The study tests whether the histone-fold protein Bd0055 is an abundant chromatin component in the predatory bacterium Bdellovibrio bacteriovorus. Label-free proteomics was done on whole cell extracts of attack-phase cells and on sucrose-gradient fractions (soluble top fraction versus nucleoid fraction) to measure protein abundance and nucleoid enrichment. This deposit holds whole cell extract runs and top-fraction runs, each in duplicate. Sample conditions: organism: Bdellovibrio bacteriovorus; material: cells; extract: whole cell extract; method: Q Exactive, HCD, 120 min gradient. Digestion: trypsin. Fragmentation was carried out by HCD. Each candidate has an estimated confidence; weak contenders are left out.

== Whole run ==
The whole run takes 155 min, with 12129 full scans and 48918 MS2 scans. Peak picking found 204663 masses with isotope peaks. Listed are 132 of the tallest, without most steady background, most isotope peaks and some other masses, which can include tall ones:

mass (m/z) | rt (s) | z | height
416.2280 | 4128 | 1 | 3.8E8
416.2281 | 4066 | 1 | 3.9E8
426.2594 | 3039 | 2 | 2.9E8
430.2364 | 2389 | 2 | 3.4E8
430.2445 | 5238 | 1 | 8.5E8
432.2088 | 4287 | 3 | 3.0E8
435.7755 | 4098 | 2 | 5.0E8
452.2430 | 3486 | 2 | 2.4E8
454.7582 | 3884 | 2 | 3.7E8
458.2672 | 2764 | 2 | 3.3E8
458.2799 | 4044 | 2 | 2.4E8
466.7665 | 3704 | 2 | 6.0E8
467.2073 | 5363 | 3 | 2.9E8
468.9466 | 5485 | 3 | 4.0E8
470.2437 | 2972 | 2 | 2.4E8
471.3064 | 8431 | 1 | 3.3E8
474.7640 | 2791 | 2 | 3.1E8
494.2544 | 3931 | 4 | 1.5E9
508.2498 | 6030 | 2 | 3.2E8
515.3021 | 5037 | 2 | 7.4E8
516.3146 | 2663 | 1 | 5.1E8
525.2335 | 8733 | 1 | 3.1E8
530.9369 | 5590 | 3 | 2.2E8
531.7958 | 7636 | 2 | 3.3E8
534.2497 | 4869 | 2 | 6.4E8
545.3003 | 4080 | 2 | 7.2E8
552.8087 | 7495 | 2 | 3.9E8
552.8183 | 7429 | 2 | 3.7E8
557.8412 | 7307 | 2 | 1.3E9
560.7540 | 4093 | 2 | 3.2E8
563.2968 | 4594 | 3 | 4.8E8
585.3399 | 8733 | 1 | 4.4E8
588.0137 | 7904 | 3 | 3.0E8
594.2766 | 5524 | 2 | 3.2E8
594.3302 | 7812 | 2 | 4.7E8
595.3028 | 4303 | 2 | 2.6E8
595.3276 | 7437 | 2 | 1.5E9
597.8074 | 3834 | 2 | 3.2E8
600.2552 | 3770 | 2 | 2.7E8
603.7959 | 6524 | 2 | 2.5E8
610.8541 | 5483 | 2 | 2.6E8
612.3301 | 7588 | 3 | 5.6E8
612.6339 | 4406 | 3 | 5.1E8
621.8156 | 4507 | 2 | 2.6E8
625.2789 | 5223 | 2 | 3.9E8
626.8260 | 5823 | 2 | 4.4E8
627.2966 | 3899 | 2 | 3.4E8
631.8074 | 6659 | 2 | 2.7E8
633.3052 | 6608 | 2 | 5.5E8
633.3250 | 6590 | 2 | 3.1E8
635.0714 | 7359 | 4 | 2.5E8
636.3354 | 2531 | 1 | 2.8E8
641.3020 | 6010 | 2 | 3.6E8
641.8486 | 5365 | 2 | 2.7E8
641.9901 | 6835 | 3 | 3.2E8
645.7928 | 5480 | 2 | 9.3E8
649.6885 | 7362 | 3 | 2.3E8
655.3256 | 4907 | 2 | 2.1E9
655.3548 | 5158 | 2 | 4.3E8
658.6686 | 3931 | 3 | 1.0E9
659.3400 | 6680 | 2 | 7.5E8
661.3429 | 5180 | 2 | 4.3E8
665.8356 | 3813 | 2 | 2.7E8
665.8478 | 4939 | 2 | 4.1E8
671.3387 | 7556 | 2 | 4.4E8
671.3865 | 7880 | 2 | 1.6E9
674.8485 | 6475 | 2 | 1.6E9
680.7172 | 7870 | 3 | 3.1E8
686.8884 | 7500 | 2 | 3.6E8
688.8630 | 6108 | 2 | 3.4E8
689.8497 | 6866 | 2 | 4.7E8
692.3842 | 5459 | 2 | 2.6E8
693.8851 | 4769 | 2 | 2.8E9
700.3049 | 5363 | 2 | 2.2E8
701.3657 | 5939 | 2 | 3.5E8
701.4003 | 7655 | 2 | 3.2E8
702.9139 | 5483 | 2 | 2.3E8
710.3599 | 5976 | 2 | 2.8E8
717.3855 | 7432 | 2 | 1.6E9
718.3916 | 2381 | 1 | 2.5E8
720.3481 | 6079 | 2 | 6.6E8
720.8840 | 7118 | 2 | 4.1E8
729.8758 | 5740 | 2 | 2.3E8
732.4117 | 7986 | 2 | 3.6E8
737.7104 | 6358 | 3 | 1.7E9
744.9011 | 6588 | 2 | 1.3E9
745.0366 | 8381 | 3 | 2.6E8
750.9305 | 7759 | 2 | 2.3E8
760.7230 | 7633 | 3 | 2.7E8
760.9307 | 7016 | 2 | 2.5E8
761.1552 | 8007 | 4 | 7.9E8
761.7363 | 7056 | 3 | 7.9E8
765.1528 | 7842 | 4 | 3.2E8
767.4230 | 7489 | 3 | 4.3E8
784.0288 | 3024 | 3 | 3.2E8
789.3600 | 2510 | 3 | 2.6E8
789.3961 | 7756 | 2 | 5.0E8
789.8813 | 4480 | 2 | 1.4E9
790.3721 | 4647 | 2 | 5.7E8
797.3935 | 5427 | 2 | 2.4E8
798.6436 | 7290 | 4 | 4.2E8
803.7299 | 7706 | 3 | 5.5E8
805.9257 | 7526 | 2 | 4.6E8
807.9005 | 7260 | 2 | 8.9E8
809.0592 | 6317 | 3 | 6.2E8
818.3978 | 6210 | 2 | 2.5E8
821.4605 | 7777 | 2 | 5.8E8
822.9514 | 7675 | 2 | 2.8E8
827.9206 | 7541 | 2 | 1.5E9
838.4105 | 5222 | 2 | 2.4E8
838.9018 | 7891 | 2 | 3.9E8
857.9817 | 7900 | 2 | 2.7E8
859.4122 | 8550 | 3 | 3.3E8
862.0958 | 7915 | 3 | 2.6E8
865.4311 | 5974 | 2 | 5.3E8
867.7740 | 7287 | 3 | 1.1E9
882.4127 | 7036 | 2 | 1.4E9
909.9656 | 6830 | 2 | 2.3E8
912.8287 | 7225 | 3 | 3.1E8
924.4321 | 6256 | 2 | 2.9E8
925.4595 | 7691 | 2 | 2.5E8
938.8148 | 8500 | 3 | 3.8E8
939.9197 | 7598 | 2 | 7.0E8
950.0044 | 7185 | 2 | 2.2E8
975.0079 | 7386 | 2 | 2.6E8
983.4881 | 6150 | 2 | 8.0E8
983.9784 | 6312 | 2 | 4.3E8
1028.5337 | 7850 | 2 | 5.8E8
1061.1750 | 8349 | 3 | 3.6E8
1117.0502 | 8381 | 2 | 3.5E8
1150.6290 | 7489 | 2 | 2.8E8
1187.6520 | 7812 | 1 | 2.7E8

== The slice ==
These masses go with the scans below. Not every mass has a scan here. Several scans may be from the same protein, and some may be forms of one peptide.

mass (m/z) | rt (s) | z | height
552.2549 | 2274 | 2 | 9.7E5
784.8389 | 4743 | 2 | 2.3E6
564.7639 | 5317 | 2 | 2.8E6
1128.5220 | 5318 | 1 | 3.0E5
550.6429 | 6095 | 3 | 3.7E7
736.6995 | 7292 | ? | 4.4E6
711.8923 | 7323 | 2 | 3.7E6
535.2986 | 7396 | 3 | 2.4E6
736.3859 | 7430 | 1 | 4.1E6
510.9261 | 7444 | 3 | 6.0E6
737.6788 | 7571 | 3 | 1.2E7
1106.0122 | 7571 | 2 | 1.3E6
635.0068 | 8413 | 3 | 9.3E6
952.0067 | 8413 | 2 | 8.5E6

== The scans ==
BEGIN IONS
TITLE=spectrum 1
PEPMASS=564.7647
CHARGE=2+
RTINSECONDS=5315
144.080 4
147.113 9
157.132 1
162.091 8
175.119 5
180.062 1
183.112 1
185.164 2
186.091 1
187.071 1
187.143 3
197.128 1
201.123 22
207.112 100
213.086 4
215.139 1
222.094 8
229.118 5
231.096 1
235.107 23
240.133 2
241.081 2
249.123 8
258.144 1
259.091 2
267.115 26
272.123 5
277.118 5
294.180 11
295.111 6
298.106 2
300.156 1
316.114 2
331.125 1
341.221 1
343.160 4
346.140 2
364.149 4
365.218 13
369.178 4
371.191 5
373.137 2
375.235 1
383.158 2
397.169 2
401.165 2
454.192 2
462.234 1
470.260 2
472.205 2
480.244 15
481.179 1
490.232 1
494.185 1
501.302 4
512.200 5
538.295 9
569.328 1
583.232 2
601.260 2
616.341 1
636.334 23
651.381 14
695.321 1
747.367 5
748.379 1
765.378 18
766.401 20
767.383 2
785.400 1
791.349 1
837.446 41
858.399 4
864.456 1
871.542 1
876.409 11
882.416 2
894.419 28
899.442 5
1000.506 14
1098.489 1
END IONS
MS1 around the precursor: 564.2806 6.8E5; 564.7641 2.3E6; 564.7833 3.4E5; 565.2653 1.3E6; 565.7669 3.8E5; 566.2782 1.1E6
Potential peptides:
* SFEEGVDAFK: 99%
Source protein: Putative periplasmic protease (Bd1271, Q6MNI3)
Annotation: 147.113 is y1+, 187.071 is internal EG, 207.112 is a2+, 231.096 is internal EE-CO, 235.107 is b2+, 241.081 is internal EE-H2O, 249.123 is internal FE-CO, 259.091 is internal EE, 272.123 is internal GVD, 277.118 is internal FE, 294.180 is y2+, 316.114 is internal EEG, 343.160 is internal GVDA, 346.140 is b3-H2O+, 364.149 is b3+, 365.218 is y3+, 401.165 is internal EGVD, 462.234 is y4-H2O+, 480.244 is y4+, 636.334 is y6+, 747.367 is y7-H2O+, 765.378 is y7+, 876.409 is y8-H2O+, 894.419 is y8+

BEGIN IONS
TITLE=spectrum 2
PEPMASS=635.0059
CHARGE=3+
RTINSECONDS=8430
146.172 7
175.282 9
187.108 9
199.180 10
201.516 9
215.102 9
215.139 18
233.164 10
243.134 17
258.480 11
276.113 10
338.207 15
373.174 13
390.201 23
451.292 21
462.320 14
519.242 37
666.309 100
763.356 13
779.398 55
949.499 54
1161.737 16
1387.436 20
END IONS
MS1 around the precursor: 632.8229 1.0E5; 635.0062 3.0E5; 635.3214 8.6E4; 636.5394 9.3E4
Potential peptides:
* ELILVDEAAGLIFENEK: 90%
Source protein: Putative periplasmic protease (Bd1271, Q6MNI3)
Annotation: 187.108 is internal VD-CO, 215.102 is internal VD, 215.139 is a2+, 243.134 is b2+, 338.207 is b3-H2O+, 373.174 is y3-NH3+, 390.201 is y3+, 451.292 is b4-H2O+, 519.242 is y4+, 666.309 is y5+, 779.398 is y6+, 949.499 is y8+

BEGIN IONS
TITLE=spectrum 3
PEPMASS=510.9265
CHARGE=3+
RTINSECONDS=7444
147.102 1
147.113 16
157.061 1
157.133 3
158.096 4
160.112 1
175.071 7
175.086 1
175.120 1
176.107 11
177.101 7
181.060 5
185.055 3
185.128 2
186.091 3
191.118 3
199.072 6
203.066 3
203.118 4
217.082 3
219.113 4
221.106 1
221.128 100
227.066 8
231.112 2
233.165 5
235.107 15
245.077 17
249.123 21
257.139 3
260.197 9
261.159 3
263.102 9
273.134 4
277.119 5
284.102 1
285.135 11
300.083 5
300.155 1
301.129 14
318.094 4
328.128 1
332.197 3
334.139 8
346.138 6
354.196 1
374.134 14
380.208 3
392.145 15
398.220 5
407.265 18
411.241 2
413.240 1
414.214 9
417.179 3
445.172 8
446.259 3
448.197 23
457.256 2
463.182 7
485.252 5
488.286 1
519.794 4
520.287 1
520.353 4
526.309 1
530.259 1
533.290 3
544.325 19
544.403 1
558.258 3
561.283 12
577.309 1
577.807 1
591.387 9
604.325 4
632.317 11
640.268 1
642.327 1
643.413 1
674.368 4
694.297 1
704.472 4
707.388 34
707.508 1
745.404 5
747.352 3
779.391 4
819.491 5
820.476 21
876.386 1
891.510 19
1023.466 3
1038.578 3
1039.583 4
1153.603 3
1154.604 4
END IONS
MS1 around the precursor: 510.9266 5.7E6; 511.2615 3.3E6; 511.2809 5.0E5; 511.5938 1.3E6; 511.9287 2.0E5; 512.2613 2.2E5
Potential peptides:
* TFEDFAIYHFIK: 99%
Source protein: Putative periplasmic protease (Bd1271, Q6MNI3)
Annotation: 147.113 is y1+, 157.133 is internal AI-CO, 185.128 is internal AI, 191.118 is internal FA-CO, 217.082 is internal ED-CO, 219.113 is internal FA, 221.128 is a2+, 227.066 is internal ED-H2O, 231.112 is b2-H2O+, 233.165 is internal FI-CO, 235.107 is internal DF-CO, 245.077 is internal ED, 249.123 is b2+, 257.139 is internal HF-CO, 260.197 is y2+, 261.159 is internal FI, 263.102 is internal DF, 273.134 is internal YH-CO, 277.119 is internal FE, 285.135 is internal HF, 301.129 is internal YH, 332.197 is internal FAI, 334.139 is internal DFA, 354.196 is y5++, 374.134 is internal FED-H2O, 392.145 is internal FED, 398.220 is internal HFI, 407.265 is y3+, 414.214 is internal IYH, 446.259 is y7++, 448.197 is internal YHF, 463.182 is internal EDFA, 485.252 is internal AIYH, 519.794 is y8++, 544.325 is y4+, 561.283 is internal IYHF, 577.309 is y9++, 577.807 is y9++ M+1, 640.268 is b5+, 707.388 is y5+, 820.476 is y6+, 891.510 is y7+, 1038.578 is y8+, 1039.583 is y8+ M+1, 1153.603 is y9+, 1154.604 is y9+ M+1

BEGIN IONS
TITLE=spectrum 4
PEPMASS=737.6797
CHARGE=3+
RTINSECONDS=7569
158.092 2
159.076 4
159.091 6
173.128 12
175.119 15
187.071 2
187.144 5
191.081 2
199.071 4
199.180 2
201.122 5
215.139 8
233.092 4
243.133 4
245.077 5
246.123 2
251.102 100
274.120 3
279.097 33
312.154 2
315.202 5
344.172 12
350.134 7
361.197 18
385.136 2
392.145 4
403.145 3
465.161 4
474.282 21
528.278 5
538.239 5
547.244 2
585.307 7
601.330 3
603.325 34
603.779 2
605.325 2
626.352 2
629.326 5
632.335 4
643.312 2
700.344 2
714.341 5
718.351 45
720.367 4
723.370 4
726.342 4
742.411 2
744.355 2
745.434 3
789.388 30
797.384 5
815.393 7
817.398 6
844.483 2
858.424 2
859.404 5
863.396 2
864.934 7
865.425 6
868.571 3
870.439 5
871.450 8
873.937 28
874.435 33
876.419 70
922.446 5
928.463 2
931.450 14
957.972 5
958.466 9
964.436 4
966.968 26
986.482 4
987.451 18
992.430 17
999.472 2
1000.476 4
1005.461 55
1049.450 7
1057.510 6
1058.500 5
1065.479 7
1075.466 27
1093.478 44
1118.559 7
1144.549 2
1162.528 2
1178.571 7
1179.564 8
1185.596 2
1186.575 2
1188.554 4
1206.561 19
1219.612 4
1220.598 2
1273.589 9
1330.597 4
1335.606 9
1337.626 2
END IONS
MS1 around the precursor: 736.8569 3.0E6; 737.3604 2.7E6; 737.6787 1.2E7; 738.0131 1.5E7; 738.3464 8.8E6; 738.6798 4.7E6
Potential peptides:
* DYADLREETIESADEIWR: 99%
Source protein: Putative periplasmic protease (Bd1271, Q6MNI3)
Annotation: 158.092 is y1-NH3+, 159.076 is internal SA, 159.091 is imm(W), 175.119 is y1+, 187.071 is internal AD, 187.144 is internal TI-CO, 215.139 is internal TI, 243.133 is internal IE, 245.077 is internal DE, 251.102 is a2+, 279.097 is b2+, 344.172 is y2-NH3+, 350.134 is b3+, 361.197 is y2+, 403.145 is internal ESAD, 465.161 is b4+, 474.282 is y3+, 528.278 is internal LREE, 538.239 is b9-H2O++, 547.244 is b9++, 603.325 is y4+, 603.779 is b10++, 700.344 is y5-H2O+, 718.351 is y5+, 789.388 is y6+, 817.398 is y13++, 863.396 is b7+, 864.934 is y14-H2O++, 865.425 is y14-NH3++, 873.937 is y14++, 874.435 is y14++ M+1, 876.419 is y7+, 922.446 is y15-H2O++, 931.450 is y15++, 964.436 is a8+, 966.968 is y16++, 987.451 is y8-H2O+, 992.430 is b8+, 1005.461 is y8+, 1065.479 is a9+, 1075.466 is b9-H2O+, 1093.478 is b9+, 1178.571 is a10+, 1188.554 is b10-H2O+, 1206.561 is b10+, 1335.606 is b11+

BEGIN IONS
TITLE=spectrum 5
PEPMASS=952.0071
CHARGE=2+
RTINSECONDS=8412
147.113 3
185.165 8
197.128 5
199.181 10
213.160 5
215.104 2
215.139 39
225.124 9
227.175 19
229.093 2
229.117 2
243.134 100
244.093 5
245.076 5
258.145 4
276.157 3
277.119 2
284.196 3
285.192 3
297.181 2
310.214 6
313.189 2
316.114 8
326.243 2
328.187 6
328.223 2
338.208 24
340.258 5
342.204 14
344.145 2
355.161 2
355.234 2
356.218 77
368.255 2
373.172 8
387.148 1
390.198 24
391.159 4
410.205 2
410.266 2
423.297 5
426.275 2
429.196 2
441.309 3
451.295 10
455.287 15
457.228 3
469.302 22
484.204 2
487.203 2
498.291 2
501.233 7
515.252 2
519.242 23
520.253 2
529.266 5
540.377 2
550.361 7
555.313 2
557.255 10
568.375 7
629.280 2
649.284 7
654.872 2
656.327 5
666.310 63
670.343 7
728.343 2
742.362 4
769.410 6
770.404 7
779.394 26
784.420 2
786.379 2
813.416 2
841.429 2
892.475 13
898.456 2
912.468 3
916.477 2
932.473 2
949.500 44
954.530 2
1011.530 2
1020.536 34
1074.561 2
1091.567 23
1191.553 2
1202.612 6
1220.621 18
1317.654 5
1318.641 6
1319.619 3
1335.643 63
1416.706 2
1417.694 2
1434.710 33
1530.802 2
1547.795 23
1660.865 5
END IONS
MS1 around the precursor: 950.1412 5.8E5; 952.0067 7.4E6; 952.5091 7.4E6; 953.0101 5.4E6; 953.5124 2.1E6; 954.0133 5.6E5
Same neutral mass as scan 2, in a different charge state and at about the same time. Recurring here: that scan's b2+, y3+, y4+, y5+, y6+ and y8+.
Potential peptides:
* ELILVDEAAGLIFENEK: 99%
Source protein: Putative periplasmic protease (Bd1271, Q6MNI3)
Annotation: 147.113 is y1+, 185.165 is internal LV-CO, 199.181 is internal LI-CO, 213.160 is internal LV, 215.104 is internal VD, 215.139 is a2+, 225.124 is b2-H2O+, 227.175 is internal LI, 243.134 is b2+, 244.093 is internal EN, 245.076 is internal DE, 258.145 is y2-H2O+, 276.157 is y2+, 277.119 is internal FE, 284.196 is internal GLI, 313.189 is internal AAGL, 316.114 is internal DEA, 326.243 is internal ILV, 328.187 is internal LVD, 328.223 is a3+, 338.208 is b3-H2O+, 340.258 is internal LIL, 344.145 is internal VDE, 355.234 is internal AGLI, 356.218 is b3+, 373.172 is y3-NH3+, 390.198 is y3+, 391.159 is internal FEN, 441.309 is a4+, 451.295 is b4-H2O+, 457.228 is internal LVDE, 469.302 is b4+, 501.233 is y4-H2O+, 519.242 is y4+, 540.377 is a5+, 550.361 is b5-H2O+, 568.375 is b5+, 649.284 is y5-NH3+, 666.310 is y5+, 779.394 is y6+, 892.475 is y7+, 932.473 is y8-NH3+, 949.500 is y8+, 1011.530 is b10+, 1020.536 is y9+, 1091.567 is y10+, 1202.612 is y11-H2O+, 1220.621 is y11+, 1335.643 is y12+, 1416.706 is y13-H2O+, 1417.694 is y13-NH3+, 1434.710 is y13+, 1547.795 is y14+

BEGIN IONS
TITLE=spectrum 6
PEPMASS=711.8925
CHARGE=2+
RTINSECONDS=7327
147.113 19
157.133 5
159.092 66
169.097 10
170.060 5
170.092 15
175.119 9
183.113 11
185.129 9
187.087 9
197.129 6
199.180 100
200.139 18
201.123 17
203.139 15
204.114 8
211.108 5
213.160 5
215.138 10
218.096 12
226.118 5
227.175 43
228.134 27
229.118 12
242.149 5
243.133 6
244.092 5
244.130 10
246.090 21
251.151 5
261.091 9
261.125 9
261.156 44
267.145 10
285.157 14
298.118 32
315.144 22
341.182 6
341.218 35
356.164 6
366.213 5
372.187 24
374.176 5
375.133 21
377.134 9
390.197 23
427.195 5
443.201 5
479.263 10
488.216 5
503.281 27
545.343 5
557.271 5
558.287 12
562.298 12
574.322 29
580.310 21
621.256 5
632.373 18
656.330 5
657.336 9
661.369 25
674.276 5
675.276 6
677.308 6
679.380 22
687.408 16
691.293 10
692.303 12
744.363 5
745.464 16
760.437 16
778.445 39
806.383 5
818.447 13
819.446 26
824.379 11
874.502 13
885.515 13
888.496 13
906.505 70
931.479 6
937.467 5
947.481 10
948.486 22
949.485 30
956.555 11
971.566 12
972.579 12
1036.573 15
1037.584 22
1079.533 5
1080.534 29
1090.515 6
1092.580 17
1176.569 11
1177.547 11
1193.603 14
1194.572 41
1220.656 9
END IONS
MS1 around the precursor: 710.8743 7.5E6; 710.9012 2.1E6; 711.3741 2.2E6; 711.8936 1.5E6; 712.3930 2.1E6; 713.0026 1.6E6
Potential peptides:
* EVLHTVVQWQLA: 99%
Source protein: Large ribosomal subunit protein uL4 (rplD, P61061)
Annotation: 159.092 is imm(W), 185.129 is y2-H2O+, 201.123 is a2+, 203.139 is y2+, 211.108 is b2-H2O+, 229.118 is b2+, 443.201 is internal QWQ, 479.263 is b4+, 562.298 is b5-H2O+, 580.310 is b5+, 661.369 is b6-H2O+, 679.380 is b6+, 760.437 is b7-H2O+, 778.445 is b7+, 888.496 is b8-H2O+, 906.505 is b8+, 1092.580 is b9+, 1220.656 is b10+

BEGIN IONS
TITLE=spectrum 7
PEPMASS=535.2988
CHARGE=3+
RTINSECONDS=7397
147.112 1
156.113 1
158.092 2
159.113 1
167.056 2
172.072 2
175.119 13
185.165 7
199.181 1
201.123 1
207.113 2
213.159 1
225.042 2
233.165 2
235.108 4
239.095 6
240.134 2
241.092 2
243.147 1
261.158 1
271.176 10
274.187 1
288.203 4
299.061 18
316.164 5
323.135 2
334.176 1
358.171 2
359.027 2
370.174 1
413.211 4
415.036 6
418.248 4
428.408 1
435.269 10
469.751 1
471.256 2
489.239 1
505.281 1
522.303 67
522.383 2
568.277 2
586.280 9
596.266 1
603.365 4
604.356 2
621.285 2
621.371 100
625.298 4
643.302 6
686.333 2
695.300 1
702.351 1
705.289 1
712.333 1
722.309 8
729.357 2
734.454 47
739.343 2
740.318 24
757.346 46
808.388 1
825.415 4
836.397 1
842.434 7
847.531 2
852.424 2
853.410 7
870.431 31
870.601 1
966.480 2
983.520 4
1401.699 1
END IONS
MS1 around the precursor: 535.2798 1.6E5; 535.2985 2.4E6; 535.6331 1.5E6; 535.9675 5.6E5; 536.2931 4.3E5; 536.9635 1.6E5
Potential peptides:
* KNDLDGNILVSFIR: 99%
Source protein: Putative periplasmic protease (Bd1271, Q6MNI3)
Annotation: 158.092 is y1-NH3+, 172.072 is internal GN, 175.119 is y1+, 185.165 is internal LV-CO, 207.113 is internal SF-CO, 213.159 is internal LV, 233.165 is internal FI-CO, 235.108 is internal SF, 243.147 is b2+, 261.158 is internal FI, 271.176 is y2-NH3+, 288.203 is y2+, 316.164 is internal VSF-H2O, 334.176 is internal VSF, 358.171 is b3+, 370.174 is b7-H2O++, 418.248 is y3-NH3+, 435.269 is y3+, 471.256 is b4+, 505.281 is y4-NH3+, 522.303 is y4+, 568.277 is b5-H2O+, 586.280 is b5+, 603.365 is y5-H2O+, 621.371 is y5+, 625.298 is b6-H2O+, 643.302 is b6+, 729.357 is a7+, 734.454 is y6+, 739.343 is b7-H2O+, 740.318 is b7-NH3+, 757.346 is b7+, 842.434 is a8+, 847.531 is y7+, 852.424 is b8-H2O+, 853.410 is b8-NH3+, 870.431 is b8+, 966.480 is b9-NH3+, 983.520 is b9+

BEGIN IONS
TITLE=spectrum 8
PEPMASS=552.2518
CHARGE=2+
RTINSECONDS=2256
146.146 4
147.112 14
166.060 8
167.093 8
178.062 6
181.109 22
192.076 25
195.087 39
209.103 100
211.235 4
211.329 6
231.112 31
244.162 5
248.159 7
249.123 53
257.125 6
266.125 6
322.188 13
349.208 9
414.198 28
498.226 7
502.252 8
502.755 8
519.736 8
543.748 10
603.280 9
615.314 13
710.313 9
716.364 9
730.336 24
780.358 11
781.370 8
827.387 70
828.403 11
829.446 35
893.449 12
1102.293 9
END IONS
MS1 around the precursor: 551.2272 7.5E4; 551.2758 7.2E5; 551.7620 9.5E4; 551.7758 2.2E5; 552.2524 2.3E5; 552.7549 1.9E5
Potential peptides:
* EFPDHETTK: 99%
Source protein: Putative periplasmic protease (Bd1271, Q6MNI3)
Annotation: 147.112 is y1+, 231.112 is y4-NH3++, 248.159 is y2+, 249.123 is a2+, 349.208 is y3+, 414.198 is y7++, 615.314 is y5+, 730.336 is y6+, 827.387 is y7+

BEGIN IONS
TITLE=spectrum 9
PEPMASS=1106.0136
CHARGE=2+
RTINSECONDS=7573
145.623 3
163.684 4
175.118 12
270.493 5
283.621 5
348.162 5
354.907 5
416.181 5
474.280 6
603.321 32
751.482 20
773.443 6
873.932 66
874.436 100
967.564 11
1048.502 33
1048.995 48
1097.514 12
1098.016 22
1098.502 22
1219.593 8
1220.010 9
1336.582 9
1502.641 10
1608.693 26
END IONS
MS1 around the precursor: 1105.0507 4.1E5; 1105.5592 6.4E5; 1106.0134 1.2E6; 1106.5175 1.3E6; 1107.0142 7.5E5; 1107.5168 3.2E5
Same neutral mass as scan 4, at another charge and at about the same time. Recurring here: that scan's y1+, y3+, y4+ and y14++.
Potential peptides:
* DYADLREETIESADEIWR: 90%
Source protein: Putative periplasmic protease (Bd1271, Q6MNI3)
Annotation: 175.118 is y1+, 474.280 is y3+, 603.321 is y4+, 873.932 is y14++, 874.436 is y14++ M+1, 1048.502 is y17++, 1048.995 is y17++ M+1, 1219.593 is y10+, 1608.693 is b14+

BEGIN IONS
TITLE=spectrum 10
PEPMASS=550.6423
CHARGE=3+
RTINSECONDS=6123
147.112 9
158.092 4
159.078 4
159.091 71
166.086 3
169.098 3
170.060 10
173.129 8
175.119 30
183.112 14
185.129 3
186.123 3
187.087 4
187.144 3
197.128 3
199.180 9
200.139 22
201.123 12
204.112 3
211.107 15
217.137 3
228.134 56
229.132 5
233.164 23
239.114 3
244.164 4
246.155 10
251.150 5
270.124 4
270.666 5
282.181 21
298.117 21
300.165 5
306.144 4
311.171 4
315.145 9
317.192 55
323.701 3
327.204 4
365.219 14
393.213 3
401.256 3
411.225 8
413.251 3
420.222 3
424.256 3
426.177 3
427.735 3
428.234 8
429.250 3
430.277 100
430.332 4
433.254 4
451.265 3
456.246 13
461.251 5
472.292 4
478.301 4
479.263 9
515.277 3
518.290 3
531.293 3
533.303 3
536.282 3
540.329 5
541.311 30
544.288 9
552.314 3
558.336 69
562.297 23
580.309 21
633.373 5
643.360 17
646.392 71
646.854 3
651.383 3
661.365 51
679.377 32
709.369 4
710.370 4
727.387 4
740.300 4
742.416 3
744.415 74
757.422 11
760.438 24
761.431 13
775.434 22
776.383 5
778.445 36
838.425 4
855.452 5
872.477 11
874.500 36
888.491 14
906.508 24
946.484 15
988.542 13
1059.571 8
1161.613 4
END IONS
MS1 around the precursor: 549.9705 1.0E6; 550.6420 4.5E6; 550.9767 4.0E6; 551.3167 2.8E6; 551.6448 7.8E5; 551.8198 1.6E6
Against scan 6, this peptide measures about 227.13 Da heavier. Shared peaks include that scan's b4+, b5+, b6+, b7+ and b8+. Shifted by that mass: that scan's y2+ to 430.277 (y4+ here).
Potential peptides:
* EVLHTVVQWQLAAR: 99%
Source protein: Large ribosomal subunit protein uL4 (rplD, P61061)
Annotation: 158.092 is y1-NH3+, 159.091 is imm(W), 175.119 is y1+, 185.129 is internal LA, 200.139 is internal VQ-CO, 201.123 is a2+, 211.107 is b2-H2O+, 228.134 is internal VQ, 229.132 is y2-NH3+, 239.114 is internal HT, 246.155 is y2+, 251.150 is internal LH, 300.165 is y3-NH3+, 315.145 is internal QW, 317.192 is y3+, 327.204 is internal VVQ, 413.251 is y4-NH3+, 430.277 is y4+, 451.265 is a4+, 461.251 is b4-H2O+, 479.263 is b4+, 541.311 is y5-NH3+, 552.314 is a5+, 558.336 is y5+, 562.297 is b5-H2O+, 580.309 is b5+, 651.383 is a6+, 661.365 is b6-H2O+, 679.377 is b6+, 727.387 is y6-NH3+, 744.415 is y6+, 760.438 is b7-H2O+, 778.445 is b7+, 855.452 is y7-NH3+, 872.477 is y7+, 888.491 is b8-H2O+, 906.508 is b8+

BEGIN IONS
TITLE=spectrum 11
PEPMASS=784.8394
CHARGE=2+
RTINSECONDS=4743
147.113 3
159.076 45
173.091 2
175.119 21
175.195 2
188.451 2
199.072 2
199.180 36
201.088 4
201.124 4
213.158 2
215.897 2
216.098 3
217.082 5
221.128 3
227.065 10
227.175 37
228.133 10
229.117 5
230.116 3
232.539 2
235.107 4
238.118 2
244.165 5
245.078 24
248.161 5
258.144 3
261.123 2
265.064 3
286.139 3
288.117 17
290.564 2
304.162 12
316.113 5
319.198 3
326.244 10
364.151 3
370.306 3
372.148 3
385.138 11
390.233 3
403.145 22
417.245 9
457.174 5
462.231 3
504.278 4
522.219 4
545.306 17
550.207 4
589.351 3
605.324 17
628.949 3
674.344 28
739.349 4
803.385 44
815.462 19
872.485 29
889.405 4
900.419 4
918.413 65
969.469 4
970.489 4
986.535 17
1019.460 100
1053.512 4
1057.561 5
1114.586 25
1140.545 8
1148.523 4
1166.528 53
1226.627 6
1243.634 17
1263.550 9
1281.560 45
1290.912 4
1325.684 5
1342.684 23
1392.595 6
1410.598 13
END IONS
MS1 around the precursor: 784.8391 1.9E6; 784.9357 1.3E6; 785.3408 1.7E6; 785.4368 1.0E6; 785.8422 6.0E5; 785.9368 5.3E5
Potential peptides:
* SAEDFTDEEQIER: 99%
Source protein: Putative periplasmic protease (Bd1271, Q6MNI3)
Annotation: 159.076 is b2+, 173.091 is internal AE-CO, 175.119 is y1+, 199.072 is internal TD-H2O, 201.088 is internal AE, 217.082 is internal TD, 227.065 is internal ED-H2O, 245.078 is internal ED, 288.117 is b3+, 304.162 is y2+, 316.113 is internal AED, 364.151 is internal DFT, 385.138 is b4-H2O+, 403.145 is b4+, 417.245 is y3+, 522.219 is a5+, 545.306 is y4+, 550.207 is b5+, 674.344 is y5+, 803.385 is y6+, 918.413 is y7+, 1019.460 is y8+, 1148.523 is y9-H2O+, 1166.528 is y9+, 1263.550 is y10-H2O+, 1281.560 is y10+, 1392.595 is y11-H2O+, 1410.598 is y11+
Further peaks fit a co-eluting peptide: IIVEGANGPITNAATK (2+), giving 147.113 is y1+, 227.175 is b2+, 248.161 is y2+, 319.198 is y3+, 326.244 is b3+, 390.233 is y4+, 504.278 is y5+, 605.324 is y6+, 815.462 is y8+, 872.485 is y9+, 1057.561 is y11+, 1114.586 is y12+, 1342.684 is y14+

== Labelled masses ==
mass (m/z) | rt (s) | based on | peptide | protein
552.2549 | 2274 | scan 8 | EFPDHETTK | Putative periplasmic protease (Q6MNI3)
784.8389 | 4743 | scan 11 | SAEDFTDEEQIER | Putative periplasmic protease (Q6MNI3)
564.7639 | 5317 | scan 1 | SFEEGVDAFK | Putative periplasmic protease (Q6MNI3)
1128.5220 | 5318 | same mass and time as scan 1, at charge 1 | SFEEGVDAFK | Putative periplasmic protease (Q6MNI3)
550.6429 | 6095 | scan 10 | EVLHTVVQWQLAAR | rplD
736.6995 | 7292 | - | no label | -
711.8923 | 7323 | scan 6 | EVLHTVVQWQLA | rplD
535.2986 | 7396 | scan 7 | KNDLDGNILVSFIR | Putative periplasmic protease (Q6MNI3)
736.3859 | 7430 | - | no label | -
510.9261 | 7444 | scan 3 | TFEDFAIYHFIK | Putative periplasmic protease (Q6MNI3)
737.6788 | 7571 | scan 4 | DYADLREETIESADEIWR | Putative periplasmic protease (Q6MNI3)
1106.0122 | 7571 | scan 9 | DYADLREETIESADEIWR | Putative periplasmic protease (Q6MNI3)
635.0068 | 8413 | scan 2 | ELILVDEAAGLIFENEK | Putative periplasmic protease (Q6MNI3)
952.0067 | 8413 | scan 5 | ELILVDEAAGLIFENEK | Putative periplasmic protease (Q6MNI3)

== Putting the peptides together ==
- Scans 1, 2, 3, 4, 5, 7, 8, 9 and 11: 7 peptides of Putative periplasmic protease (Bd1271, Q6MNI3). These scans cover residues 25-41, 63-75, 95-116 and 202-242 of its 293 residues.
- Scans 6 and 10: 2 peptides of Large ribosomal subunit protein uL4 (rplD, P61061). These scans cover residues 31-44 of its 209 residues.